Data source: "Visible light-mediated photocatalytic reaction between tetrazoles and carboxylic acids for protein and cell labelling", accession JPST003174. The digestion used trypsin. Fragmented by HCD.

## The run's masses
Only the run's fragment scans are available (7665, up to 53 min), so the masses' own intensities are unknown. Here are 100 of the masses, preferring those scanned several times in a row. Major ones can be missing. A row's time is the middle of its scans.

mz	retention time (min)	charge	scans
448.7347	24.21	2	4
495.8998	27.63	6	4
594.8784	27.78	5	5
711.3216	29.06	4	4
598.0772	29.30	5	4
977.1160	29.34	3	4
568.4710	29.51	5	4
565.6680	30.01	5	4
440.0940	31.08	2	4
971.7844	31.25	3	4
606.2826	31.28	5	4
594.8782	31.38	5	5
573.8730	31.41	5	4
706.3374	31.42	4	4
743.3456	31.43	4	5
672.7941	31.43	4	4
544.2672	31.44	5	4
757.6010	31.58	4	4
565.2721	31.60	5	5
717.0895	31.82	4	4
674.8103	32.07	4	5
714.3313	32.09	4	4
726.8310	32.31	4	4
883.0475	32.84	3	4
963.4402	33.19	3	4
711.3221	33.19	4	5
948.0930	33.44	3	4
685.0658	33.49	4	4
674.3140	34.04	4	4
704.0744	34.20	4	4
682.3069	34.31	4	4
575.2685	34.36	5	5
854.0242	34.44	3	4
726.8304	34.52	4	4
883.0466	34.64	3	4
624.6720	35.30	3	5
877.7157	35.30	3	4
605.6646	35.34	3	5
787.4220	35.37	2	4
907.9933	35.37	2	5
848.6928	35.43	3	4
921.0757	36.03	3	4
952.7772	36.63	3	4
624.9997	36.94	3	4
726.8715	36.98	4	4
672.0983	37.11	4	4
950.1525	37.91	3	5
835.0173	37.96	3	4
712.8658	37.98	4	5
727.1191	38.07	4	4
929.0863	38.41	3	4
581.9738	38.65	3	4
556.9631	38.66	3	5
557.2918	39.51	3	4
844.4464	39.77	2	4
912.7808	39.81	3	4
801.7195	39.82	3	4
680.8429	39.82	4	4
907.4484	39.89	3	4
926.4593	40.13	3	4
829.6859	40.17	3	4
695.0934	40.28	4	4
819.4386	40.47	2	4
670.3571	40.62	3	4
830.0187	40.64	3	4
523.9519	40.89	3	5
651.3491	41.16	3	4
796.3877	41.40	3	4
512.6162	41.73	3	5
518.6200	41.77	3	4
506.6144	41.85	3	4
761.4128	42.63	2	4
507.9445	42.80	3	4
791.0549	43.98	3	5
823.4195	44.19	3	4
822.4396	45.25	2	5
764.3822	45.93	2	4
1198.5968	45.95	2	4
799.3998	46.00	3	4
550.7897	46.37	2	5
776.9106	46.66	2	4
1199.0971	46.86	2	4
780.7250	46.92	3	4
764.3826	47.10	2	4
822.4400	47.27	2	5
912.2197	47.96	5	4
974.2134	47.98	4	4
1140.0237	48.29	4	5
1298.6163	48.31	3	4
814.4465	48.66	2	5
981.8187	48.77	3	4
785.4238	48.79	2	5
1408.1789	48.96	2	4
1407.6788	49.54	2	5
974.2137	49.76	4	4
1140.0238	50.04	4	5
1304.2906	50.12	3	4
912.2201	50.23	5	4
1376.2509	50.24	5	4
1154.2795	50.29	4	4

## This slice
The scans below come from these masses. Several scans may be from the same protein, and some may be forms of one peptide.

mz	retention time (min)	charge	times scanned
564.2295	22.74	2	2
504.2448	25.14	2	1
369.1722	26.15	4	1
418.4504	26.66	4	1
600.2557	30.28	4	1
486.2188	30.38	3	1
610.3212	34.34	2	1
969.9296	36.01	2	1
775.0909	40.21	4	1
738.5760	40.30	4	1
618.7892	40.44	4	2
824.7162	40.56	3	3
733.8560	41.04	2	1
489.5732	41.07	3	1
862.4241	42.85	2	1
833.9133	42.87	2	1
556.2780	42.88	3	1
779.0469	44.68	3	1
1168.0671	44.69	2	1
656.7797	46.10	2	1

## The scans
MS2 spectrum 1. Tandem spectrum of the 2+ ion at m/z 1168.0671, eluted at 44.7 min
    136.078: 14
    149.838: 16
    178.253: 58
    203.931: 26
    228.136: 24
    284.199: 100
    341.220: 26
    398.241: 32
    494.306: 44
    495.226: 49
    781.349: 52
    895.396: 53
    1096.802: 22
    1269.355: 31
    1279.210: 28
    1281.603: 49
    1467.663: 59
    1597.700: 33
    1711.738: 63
Peak annotations: y4 at 495.226 | y7 at 781.349 | y8 at 895.396 | y11 at 1281.603 | y13 at 1467.663 | y15 at 1711.738 | b3 at 284.199 | b5-NH3 at 494.306 | internal IN at 228.136 | internal IIN at 341.220
First choice: GIIINLDEGELC(cam)LNSAQC(cam)TSK, fairly high, 90%
From: Colipase (CLPS, A0JNQ7, Bos taurus)

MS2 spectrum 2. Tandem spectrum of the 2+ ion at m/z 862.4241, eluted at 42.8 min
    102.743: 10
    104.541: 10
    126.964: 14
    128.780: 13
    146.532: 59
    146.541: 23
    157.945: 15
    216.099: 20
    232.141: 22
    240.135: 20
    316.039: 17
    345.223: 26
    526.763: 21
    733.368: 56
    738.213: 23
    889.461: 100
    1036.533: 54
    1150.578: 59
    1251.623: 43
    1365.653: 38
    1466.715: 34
Peak annotations: y2 at 232.141 | y3 at 345.223 | y6 at 733.368 | y8 at 889.461 | y9 at 1036.533 | y10 at 1150.578 | y11 at 1251.623 | y12 at 1365.653 | y13 at 1466.715 | b3-H2O at 240.135 | internal TN at 216.099
First choice: GSITNTNFGVC(cam)LDLGR, high, 99%
From: Colipase (CLPS, A0JNQ7, Bos taurus)

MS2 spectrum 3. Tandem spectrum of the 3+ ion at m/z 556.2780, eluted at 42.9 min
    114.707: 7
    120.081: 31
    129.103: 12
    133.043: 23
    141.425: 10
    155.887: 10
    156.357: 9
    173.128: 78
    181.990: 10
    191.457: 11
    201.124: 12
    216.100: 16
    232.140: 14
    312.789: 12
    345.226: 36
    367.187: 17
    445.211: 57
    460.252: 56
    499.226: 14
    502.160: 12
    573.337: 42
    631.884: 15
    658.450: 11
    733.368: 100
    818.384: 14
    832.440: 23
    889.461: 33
Relative to scan 2, the neutral mass is about 57.02 Da lighter. The peaks in common include scan 2's y2, y3, y6 and y8.
Peak annotations: y2 at 232.140 | y3 at 345.226 | y4 at 460.252 | y5 at 573.337 | y6 at 733.368 | y6++ at 367.187 | y7 at 832.440 | y8 at 889.461 | b2 at 201.124 | a2 at 173.128 | internal TN at 216.100 | imm. F at 120.081 | imm. C(cam) at 133.043
First choice: SITNTNFGVC(cam)LDLGR, high, 99%
From: Colipase (CLPS, A0JNQ7, Bos taurus)

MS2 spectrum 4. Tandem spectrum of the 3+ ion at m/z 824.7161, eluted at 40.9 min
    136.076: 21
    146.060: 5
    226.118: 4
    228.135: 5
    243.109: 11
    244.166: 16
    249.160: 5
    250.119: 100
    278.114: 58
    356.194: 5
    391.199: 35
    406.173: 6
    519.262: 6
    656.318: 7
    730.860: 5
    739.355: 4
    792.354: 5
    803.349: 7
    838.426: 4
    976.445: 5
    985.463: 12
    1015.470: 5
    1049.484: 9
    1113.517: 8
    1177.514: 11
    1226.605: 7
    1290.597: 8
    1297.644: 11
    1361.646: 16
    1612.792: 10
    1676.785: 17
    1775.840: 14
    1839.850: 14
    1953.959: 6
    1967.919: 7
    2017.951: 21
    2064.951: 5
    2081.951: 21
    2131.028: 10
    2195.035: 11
Peak annotations: y2 at 244.166 | y4 at 519.262 | y5 at 656.318 | y9 at 1177.514 | y10 at 1290.597 | y11 at 1361.646 | y12++ at 730.860 | y14 at 1676.785 | y15 at 1839.850 | y16 at 1967.919 | y17 at 2081.951 | y18 at 2195.035 | b2 at 278.114 | b3 at 391.199 | y8-CH4SO at 985.463 | y9-CH4SO at 1113.517 | y10-CH4SO at 1226.605 | y11-CH4SO at 1297.644 | y14-CH4SO at 1612.792 | y15-CH4SO at 1775.840 | y17-CH4SO at 2017.951 | y18-CH4SO at 2131.028 | a2 at 250.119 | internal QP at 226.118 | internal IN at 228.135 | internal NQ at 243.109 | internal INQ at 356.194 | internal NQY at 406.173 | imm. Y at 136.076
First choice: NYINQYSEVAIQM(diox)VMHM(ox)QPK, low, 60%; alternatively NYINQYSEVAIQMVM(diox)HM(ox)QPK, very low, 30%
Too few site-determining ions to place the modification firmly.
From: Prosaposin (PSAP, P26779, Bos taurus)

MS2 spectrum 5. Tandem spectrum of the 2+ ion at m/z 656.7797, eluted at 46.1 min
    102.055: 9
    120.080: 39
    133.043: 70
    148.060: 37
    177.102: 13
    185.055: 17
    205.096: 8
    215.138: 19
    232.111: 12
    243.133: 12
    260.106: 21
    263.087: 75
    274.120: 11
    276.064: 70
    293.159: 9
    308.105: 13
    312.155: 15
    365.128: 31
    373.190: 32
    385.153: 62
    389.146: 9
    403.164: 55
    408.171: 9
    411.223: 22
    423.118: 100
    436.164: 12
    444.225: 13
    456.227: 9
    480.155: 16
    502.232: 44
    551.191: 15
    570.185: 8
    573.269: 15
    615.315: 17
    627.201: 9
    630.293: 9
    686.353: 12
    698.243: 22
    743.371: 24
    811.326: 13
Peak annotations: y1 at 148.060 | y2 at 263.087 | y3 at 423.118 | y4 at 570.185 | y5 at 627.201 | y6 at 698.243 | y7 at 811.326 | b2 at 243.133 | b3 at 403.164 | b4 at 502.232 | b5 at 615.315 | b6 at 686.353 | b7 at 743.371 | b3-H2O at 385.153 | a1 at 102.055 | a2 at 215.138 | internal GF-CO at 177.102 | internal GF at 205.096 | internal C(cam)V-CO at 232.111 | internal C(cam)V at 260.106 | internal IC(cam) at 274.120 | internal C(cam)D at 276.064 | internal FC(cam) at 308.105 | internal GFC(cam) at 365.128 | internal IC(cam)V at 373.190 | internal AGFC(cam) at 436.164 | internal C(cam)VLA at 444.225 | internal GFC(cam)D at 480.155 | imm. F at 120.080 | imm. C(cam) at 133.043
First choice: EIC(cam)VLAGFC(cam)DE, high, 99%
From: Prosaposin (PSAP, P26779, Bos taurus)

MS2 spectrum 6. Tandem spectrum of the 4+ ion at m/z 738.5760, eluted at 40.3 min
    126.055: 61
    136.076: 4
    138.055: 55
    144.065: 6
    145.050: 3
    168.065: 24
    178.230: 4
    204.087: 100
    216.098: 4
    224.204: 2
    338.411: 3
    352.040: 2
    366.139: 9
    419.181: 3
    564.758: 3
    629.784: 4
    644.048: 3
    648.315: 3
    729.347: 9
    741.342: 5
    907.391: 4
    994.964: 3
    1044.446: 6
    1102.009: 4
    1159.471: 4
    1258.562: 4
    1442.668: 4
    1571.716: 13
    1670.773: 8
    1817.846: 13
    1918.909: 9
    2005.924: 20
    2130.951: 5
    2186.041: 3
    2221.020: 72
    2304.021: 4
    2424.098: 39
Peak annotations: y7 at 907.391 | y8 at 1044.446 | y9 at 1159.471 | y10 at 1258.562 | y10++ at 629.784 | y12 at 1442.668 | y13 at 1571.716 | y14 at 1670.773 | y15 at 1817.846 | y16 at 1918.909 | y17 at 2005.924 | b2 at 216.098 | y17-NH3++ at 994.964 | HexNAc fragment at 138.055 | HexNAc fragment at 144.065 | HexNAc-2H2O at 168.065 | HexNAc at 204.087 | HexHexNAc at 366.139 | Y0 at 2221.020 | Y1 at 2424.098
First choice: TN(HexNAc2Hex2)STFVEALVDHAKEEC(cam)DR, fairly high, 90%
From: Prosaposin (PSAP, P26779, Bos taurus)

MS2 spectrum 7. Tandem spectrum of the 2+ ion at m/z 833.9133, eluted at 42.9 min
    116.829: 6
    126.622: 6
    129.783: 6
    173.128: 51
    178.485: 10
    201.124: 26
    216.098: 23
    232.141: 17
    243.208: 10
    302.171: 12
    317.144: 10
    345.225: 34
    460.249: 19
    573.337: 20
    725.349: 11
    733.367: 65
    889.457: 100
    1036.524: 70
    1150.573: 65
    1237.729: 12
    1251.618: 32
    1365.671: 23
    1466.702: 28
Same neutral mass as scan 3, at another charge and at about the same time. Shared peaks include that scan's b2, y2, y3, y4, y5, y6 and y8.
Peak annotations: y2 at 232.141 | y3 at 345.225 | y4 at 460.249 | y5 at 573.337 | y6 at 733.367 | y8 at 889.457 | y9 at 1036.524 | y10 at 1150.573 | y11 at 1251.618 | y12 at 1365.671 | y13 at 1466.702 | b2 at 201.124 | b3 at 302.171 | y13-NH3++ at 725.349 | a2 at 173.128 | internal TN at 216.098 | internal TNT at 317.144
First choice: SITNTNFGVC(cam)LDLGR, high, 99%
From: Colipase (CLPS, A0JNQ7, Bos taurus)

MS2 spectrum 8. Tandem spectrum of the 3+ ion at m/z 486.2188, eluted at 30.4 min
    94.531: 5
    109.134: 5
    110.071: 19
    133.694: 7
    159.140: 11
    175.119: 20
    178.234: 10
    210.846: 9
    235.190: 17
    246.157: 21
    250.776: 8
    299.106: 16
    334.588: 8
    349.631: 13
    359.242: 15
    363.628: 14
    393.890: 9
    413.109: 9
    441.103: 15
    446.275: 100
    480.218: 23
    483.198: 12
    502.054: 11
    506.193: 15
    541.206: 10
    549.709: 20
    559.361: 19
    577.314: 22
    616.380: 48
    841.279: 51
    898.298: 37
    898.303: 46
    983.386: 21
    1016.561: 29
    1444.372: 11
Peak annotations: y1 at 175.119 | y2 at 246.157 | y3 at 359.242 | y4 at 446.275 | y5 at 559.361 | y6 at 616.380 | y9 at 1016.561 | y10++ at 577.314 | b3 at 441.103 | b4++ at 299.106 | b5++ at 363.628 | b6 at 841.279 | b7 at 898.298 | b8++ at 506.193 | b9++ at 549.709 | b9-NH3++ at 541.206 | a3 at 413.109 | parent-H2O+++ at 480.218 | imm. H at 110.071
First choice: C(pyrocam)C(cam)HREDGLSLAR, fairly high, 90%
From: Colipase (CLPS, A0JNQ7, Bos taurus)

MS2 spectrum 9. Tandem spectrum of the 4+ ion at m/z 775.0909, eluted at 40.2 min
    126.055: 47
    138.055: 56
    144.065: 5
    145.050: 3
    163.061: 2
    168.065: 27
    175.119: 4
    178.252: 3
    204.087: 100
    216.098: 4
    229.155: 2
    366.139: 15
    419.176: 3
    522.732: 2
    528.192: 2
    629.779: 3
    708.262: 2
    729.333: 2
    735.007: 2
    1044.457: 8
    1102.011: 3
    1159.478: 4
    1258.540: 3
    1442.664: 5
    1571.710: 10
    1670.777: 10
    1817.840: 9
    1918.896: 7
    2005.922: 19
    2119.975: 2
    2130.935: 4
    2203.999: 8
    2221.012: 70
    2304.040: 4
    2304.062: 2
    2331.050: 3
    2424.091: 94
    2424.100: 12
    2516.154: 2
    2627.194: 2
Peak annotations: y1 at 175.119 | y5 at 708.262 | y8 at 1044.457 | y8++ at 522.732 | y9 at 1159.478 | y10 at 1258.540 | y10++ at 629.779 | y12 at 1442.664 | y13 at 1571.710 | y14 at 1670.777 | y15 at 1817.840 | y16 at 1918.896 | y17 at 2005.922 | y18 at 2119.975 | b2 at 216.098 | HexNAc fragment at 138.055 | HexNAc fragment at 144.065 | HexNAc-2H2O at 168.065 | HexNAc at 204.087 | HexHexNAc at 366.139 | Hex2HexNAc at 528.192 | Y0 at 2221.012 | Y1 at 2424.100 | Y2 at 2627.194
First choice: TN(HexNAc2Hex2Fuc1)STFVEALVDHAKEEC(cam)DR, fairly high, 90%
From: Prosaposin (PSAP, P26779, Bos taurus)

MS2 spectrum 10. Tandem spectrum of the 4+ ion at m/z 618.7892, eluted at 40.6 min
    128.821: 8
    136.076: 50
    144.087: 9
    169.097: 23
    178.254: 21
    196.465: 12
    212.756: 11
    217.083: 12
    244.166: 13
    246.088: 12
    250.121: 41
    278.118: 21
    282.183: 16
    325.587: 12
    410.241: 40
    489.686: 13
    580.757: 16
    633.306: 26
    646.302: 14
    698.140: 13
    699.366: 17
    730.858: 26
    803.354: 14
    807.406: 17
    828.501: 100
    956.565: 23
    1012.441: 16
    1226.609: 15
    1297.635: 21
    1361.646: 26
Peak annotations: y2 at 244.166 | y6 at 803.354 | y11 at 1361.646 | y12++ at 730.858 | b2 at 278.118 | b5 at 633.306 | b8 at 1012.441 | y9-NH3++ at 580.757 | y10-CH4SO at 1226.609 | a2 at 250.121 | imm. Y at 136.076
First choice: NYINQYSEVAIQM(ox)VMHM(diox)QPK, very low, 25%; alternatively NYINQYSEVAIQM(ox)VM(diox)HMQPK, very low, 10%; alternatively none of these, medium, 65%
Too few site-determining ions to place the modification firmly.
From: Prosaposin (PSAP, P26779, Bos taurus), if the peptide is right

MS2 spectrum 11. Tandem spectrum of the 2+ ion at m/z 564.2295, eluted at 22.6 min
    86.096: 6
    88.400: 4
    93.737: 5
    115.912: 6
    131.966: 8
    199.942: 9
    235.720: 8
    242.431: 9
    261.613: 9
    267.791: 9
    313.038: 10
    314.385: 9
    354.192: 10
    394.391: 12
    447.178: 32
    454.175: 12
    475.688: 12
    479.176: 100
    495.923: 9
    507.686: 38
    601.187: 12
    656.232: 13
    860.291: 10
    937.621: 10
Peak annotations: y3 at 454.175 | y5 at 656.232 | y7 at 860.291 | y8++ at 479.176 | y9++ at 507.686 | y8-CH4SO++ at 447.178 | y9-CH4SO++ at 475.688 | imm. L/I at 86.096
First choice: LGPGM(ox)SDM(ox)C(cam)K, high, 98%
From: Prosaposin (PSAP, P26779, Bos taurus)

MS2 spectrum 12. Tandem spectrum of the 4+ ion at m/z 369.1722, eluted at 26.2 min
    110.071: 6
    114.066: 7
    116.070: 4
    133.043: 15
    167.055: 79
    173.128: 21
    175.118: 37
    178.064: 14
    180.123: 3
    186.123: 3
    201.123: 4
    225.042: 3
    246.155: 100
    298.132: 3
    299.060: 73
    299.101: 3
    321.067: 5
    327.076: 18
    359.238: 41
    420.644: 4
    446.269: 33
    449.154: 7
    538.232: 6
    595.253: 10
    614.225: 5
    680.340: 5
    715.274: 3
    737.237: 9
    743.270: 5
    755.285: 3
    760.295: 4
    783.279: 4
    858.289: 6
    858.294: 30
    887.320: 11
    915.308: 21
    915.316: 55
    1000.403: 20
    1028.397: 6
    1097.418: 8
Compared with scan 8, the neutral mass is about 17.03 Da heavier. The peaks in common include scan 8's y1, y2, y3 and y4. Moved by the same mass: scan 8's b6 to 858.294, b7 to 915.316.
Peak annotations: y1 at 175.118 | y2 at 246.155 | y3 at 359.238 | y3++ at 180.123 | y4 at 446.269 | b2 at 321.067 | b4 at 614.225 | b5 at 743.270 | b6 at 858.294 | b7 at 915.316 | b8 at 1028.397 | b4-NH3++ at 299.101 | b6-H2O++ at 420.644 | b7-H2O++ at 449.154 | b9-H2O at 1097.418 | a1 at 133.043 | a5 at 715.274 | a7 at 887.320 | a8 at 1000.403 | internal LS-CO at 173.128 | internal LS at 201.123 | internal HRED at 538.232 | imm. H at 110.071
First choice: C(cam)C(cam)HREDGLSLAR, high, 99%
From: Colipase (CLPS, A0JNQ7, Bos taurus)

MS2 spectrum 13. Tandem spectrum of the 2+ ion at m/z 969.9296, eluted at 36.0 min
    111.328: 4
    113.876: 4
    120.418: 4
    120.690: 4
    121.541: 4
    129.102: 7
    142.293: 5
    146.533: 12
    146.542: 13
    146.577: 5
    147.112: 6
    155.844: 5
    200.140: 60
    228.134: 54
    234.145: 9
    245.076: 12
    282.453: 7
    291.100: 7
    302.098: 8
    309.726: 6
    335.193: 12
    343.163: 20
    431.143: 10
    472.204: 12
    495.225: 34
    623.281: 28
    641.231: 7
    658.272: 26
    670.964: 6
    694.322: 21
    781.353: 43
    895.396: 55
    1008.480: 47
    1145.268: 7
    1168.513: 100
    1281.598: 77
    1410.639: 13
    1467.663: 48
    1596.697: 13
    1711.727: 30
Compared with scan 1, this peptide measures about 396.27 Da lighter. Shared peaks include scan 1's y4, y7, y8, y11, y13 and y15.
Peak annotations: y1 at 147.112 | y2 at 234.145 | y3 at 335.193 | y4 at 495.225 | y5 at 623.281 | y6 at 694.322 | y7 at 781.353 | y8 at 895.396 | y9 at 1008.480 | y10 at 1168.513 | y11 at 1281.598 | y12 at 1410.639 | y13 at 1467.663 | y14 at 1596.697 | y15 at 1711.727 | b2 at 228.134 | b3 at 343.163 | b4 at 472.204 | b6 at 658.272 | y1-H2O at 129.102 | a2 at 200.140 | internal DE at 245.076 | internal DEG at 302.098 | internal DEGE at 431.143
First choice: NLDEGELC(cam)LNSAQC(cam)TSK, high, 99%
From: Colipase (CLPS, A0JNQ7, Bos taurus)

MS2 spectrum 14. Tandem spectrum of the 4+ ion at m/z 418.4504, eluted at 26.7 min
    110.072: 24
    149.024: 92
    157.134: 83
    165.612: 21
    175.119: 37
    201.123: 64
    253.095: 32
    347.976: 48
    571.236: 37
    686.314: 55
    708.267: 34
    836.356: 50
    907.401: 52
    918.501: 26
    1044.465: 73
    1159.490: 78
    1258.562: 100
Peak annotations: y1 at 175.119 | y5 at 708.267 | y6 at 836.356 | y7 at 907.401 | y8 at 1044.465 | y9 at 1159.490 | y10 at 1258.562 | y11++ at 686.314 | y9-H2O++ at 571.236 | a2 at 201.123 | internal DH at 253.095 | imm. H at 110.072
First choice: VEALVDHAKEEC(cam)DR, high, 99%
From: Prosaposin (PSAP, P26779, Bos taurus)

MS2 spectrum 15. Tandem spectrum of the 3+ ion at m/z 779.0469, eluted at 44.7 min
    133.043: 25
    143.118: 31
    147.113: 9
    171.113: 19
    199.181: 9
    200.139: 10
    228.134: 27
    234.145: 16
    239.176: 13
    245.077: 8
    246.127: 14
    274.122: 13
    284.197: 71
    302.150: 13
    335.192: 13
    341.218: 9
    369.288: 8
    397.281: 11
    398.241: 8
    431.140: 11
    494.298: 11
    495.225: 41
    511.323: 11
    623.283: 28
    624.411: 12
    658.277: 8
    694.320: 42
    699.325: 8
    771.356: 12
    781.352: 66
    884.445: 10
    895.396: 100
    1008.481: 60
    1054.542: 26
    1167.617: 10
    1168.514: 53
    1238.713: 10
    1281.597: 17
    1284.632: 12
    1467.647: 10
The same neutral mass as scan 1, in a different charge state and at about the same time. Shared peaks include that scan's b3, y4, y7, y8, y11 and y13.
Peak annotations: y1 at 147.113 | y2 at 234.145 | y3 at 335.192 | y4 at 495.225 | y5 at 623.283 | y6 at 694.320 | y7 at 781.352 | y8 at 895.396 | y9 at 1008.481 | y10 at 1168.514 | y11 at 1281.597 | y13 at 1467.647 | b2 at 171.113 | b3 at 284.197 | b4 at 397.281 | b5 at 511.323 | b6 at 624.411 | b10 at 1054.542 | b5-NH3 at 494.298 | a2 at 143.118 | a4 at 369.288 | internal IN-CO at 200.139 | internal IN at 228.134 | internal DE at 245.077 | internal LC(cam)-CO at 246.127 | internal LC(cam) at 274.122 | internal IIN at 341.218 | internal DEGE at 431.140 | imm. C(cam) at 133.043
First choice: GIIINLDEGELC(cam)LNSAQC(cam)TSK, high, 99%
From: Colipase (CLPS, A0JNQ7, Bos taurus)

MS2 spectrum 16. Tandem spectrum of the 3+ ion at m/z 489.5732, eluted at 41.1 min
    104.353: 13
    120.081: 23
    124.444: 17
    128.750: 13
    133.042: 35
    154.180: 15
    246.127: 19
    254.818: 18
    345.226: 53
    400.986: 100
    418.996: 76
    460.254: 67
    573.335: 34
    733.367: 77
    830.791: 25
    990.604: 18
Relative to scan 7, this peptide measures about 200.11 Da lighter. Shared peaks include scan 7's y3, y4, y5 and y6.
Peak annotations: y3 at 345.226 | y4 at 460.254 | y5 at 573.335 | y6 at 733.367 | imm. F at 120.081 | imm. C(cam) at 133.042
First choice: TNTNFGVC(cam)LDLGR, fairly high, 90%
From: Colipase (CLPS, A0JNQ7, Bos taurus)

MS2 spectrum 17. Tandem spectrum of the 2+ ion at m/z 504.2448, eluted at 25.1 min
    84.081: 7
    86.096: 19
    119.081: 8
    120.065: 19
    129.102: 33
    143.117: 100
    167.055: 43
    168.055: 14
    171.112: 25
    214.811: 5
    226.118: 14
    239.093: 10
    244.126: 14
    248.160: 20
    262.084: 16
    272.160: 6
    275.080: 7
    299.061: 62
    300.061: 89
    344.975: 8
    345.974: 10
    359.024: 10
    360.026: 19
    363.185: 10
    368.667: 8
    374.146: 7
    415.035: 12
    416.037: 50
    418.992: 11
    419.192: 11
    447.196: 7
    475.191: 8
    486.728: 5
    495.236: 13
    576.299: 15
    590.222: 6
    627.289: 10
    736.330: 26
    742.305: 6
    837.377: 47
Peak annotations: y1 at 120.065 | y2 at 248.160 | y3 at 363.185 | y5 at 576.299 | y6 at 736.330 | y6++ at 368.667 | y7 at 837.377 | y7++ at 419.192 | b2 at 171.112 | b3 at 272.160 | b6-H2O at 627.289 | b7-H2O at 742.305 | a2 at 143.117 | parent-H2O++ at 495.236 | internal DK at 244.126 | internal TC(cam) at 262.084 | internal C(cam)N at 275.080 | internal C(cam)NV at 374.146 | imm. K-NH3 at 84.081 | imm. L/I at 86.096
First choice: GLTC(cam)NVDKT, high, 99%
From: Colipase (CLPS, A0JNQ7, Bos taurus)

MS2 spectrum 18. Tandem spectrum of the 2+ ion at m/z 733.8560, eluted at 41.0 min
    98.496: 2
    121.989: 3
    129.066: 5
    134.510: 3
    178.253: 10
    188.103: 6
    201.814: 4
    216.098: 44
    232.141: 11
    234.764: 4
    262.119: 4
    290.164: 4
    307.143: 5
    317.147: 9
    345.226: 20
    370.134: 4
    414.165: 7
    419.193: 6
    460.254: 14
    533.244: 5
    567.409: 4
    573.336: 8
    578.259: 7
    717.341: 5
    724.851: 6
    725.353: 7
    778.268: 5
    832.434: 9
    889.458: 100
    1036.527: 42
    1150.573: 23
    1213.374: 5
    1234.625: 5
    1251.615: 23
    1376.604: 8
Same neutral mass as scan 16, at another charge and at about the same time. Recurring here: scan 16's y3, y4 and y5.
Peak annotations: y2 at 232.141 | y3 at 345.226 | y4 at 460.254 | y5 at 573.336 | y7 at 832.434 | y8 at 889.458 | y9 at 1036.527 | y10 at 1150.573 | y11 at 1251.615 | b2 at 216.098 | b3 at 317.147 | b5 at 578.259 | b4-NH3 at 414.165 | a2 at 188.103 | parent-H2O++ at 724.851 | parent-NH3++ at 725.353 | internal NF at 262.119
First choice: TNTNFGVC(cam)LDLGR, high, 99%
From: Colipase (CLPS, A0JNQ7, Bos taurus)

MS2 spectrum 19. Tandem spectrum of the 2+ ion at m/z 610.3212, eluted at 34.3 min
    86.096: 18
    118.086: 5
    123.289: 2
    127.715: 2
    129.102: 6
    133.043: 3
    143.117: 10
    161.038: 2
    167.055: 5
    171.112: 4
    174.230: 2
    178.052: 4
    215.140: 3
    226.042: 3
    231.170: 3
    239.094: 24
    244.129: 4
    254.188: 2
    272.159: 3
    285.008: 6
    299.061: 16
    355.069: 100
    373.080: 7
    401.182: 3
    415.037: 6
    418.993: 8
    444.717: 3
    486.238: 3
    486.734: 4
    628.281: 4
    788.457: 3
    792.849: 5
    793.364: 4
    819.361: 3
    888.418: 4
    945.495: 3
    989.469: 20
Against scan 17, the neutral mass is about 212.15 Da heavier. Shared peaks include scan 17's b2 and b3. Shifted by that mass: that scan's y5 to 788.457 (y7 here).
Peak annotations: y1 at 118.086 | y2 at 231.170 | y7 at 788.457 | b2 at 171.112 | b3 at 272.159 | b8 at 888.418 | b8++ at 444.717 | b9 at 989.469 | b6-NH3 at 628.281 | b9-H2O++ at 486.238 | a2 at 143.117 | imm. L/I at 86.096 | imm. C(cam) at 133.043
First choice: GLTC(cam)NVDKTIV, high, 99%
From: Colipase (CLPS, A0JNQ7, Bos taurus)

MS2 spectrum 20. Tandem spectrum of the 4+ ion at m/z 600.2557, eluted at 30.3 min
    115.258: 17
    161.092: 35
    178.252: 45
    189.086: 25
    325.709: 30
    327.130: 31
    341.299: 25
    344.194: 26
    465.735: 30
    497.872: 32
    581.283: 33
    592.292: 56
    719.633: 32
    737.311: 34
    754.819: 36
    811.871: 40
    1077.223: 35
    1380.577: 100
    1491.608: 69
Peak annotations: y4 at 581.283 | y11 at 1380.577 | y12++ at 754.819 | y18+++ at 737.311 | b2 at 189.086 | y12-NH3 at 1491.608 | a2 at 161.092
First choice: STENTEDIQGC(cam)DSDKHGWYR, low, 60%; alternatively none of these, low, 40%
From: Glycoprotein 2 (GP2, F1N726, Bos taurus), if the peptide is right

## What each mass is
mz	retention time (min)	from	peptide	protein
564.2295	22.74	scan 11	LGPGM(ox)SDM(ox)C(cam)K	PSAP
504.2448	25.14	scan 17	GLTC(cam)NVDKT	CLPS
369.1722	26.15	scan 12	C(cam)C(cam)HREDGLSLAR	CLPS
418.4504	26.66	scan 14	VEALVDHAKEEC(cam)DR	PSAP
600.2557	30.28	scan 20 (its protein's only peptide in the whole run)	STENTEDIQGC(cam)DSDKHGWYR (uncertain)	GP2, if the peptide is right (rests on one peptide)
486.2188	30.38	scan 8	C(pyrocam)C(cam)HREDGLSLAR	CLPS
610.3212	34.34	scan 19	GLTC(cam)NVDKTIV	CLPS
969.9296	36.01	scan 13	NLDEGELC(cam)LNSAQC(cam)TSK	CLPS
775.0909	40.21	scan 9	TN(HexNAc2Hex2Fuc1)STFVEALVDHAKEEC(cam)DR	PSAP
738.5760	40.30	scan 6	TN(HexNAc2Hex2)STFVEALVDHAKEEC(cam)DR	PSAP
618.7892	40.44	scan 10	NYINQYSEVAIQM(ox)VMHM(diox)QPK (only a guess)	PSAP, if the peptide is right
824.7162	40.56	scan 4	NYINQYSEVAIQM(diox)VMHM(ox)QPK (site uncertain)	PSAP
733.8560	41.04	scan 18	TNTNFGVC(cam)LDLGR	CLPS
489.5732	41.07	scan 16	TNTNFGVC(cam)LDLGR	CLPS
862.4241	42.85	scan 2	GSITNTNFGVC(cam)LDLGR	CLPS
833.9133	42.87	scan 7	SITNTNFGVC(cam)LDLGR	CLPS
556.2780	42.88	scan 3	SITNTNFGVC(cam)LDLGR	CLPS
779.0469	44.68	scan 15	GIIINLDEGELC(cam)LNSAQC(cam)TSK	CLPS
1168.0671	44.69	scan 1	GIIINLDEGELC(cam)LNSAQC(cam)TSK	CLPS
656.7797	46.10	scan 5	EIC(cam)VLAGFC(cam)DE	PSAP

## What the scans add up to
- Scans 1, 2, 3, 7, 8, 12, 13, 15, 16, 17, 18 and 19: 8 peptides of Colipase (CLPS, A0JNQ7, Bos taurus). These scans cover residues 23-55 and 83-109 of its 112 residues.
- Scans 4, 5, 6, 9, 11 and 14: 5 peptides of Prosaposin (PSAP, P26779, Bos taurus). These scans cover residues 215-274 of its 525 residues. Scan 10 may belong here too.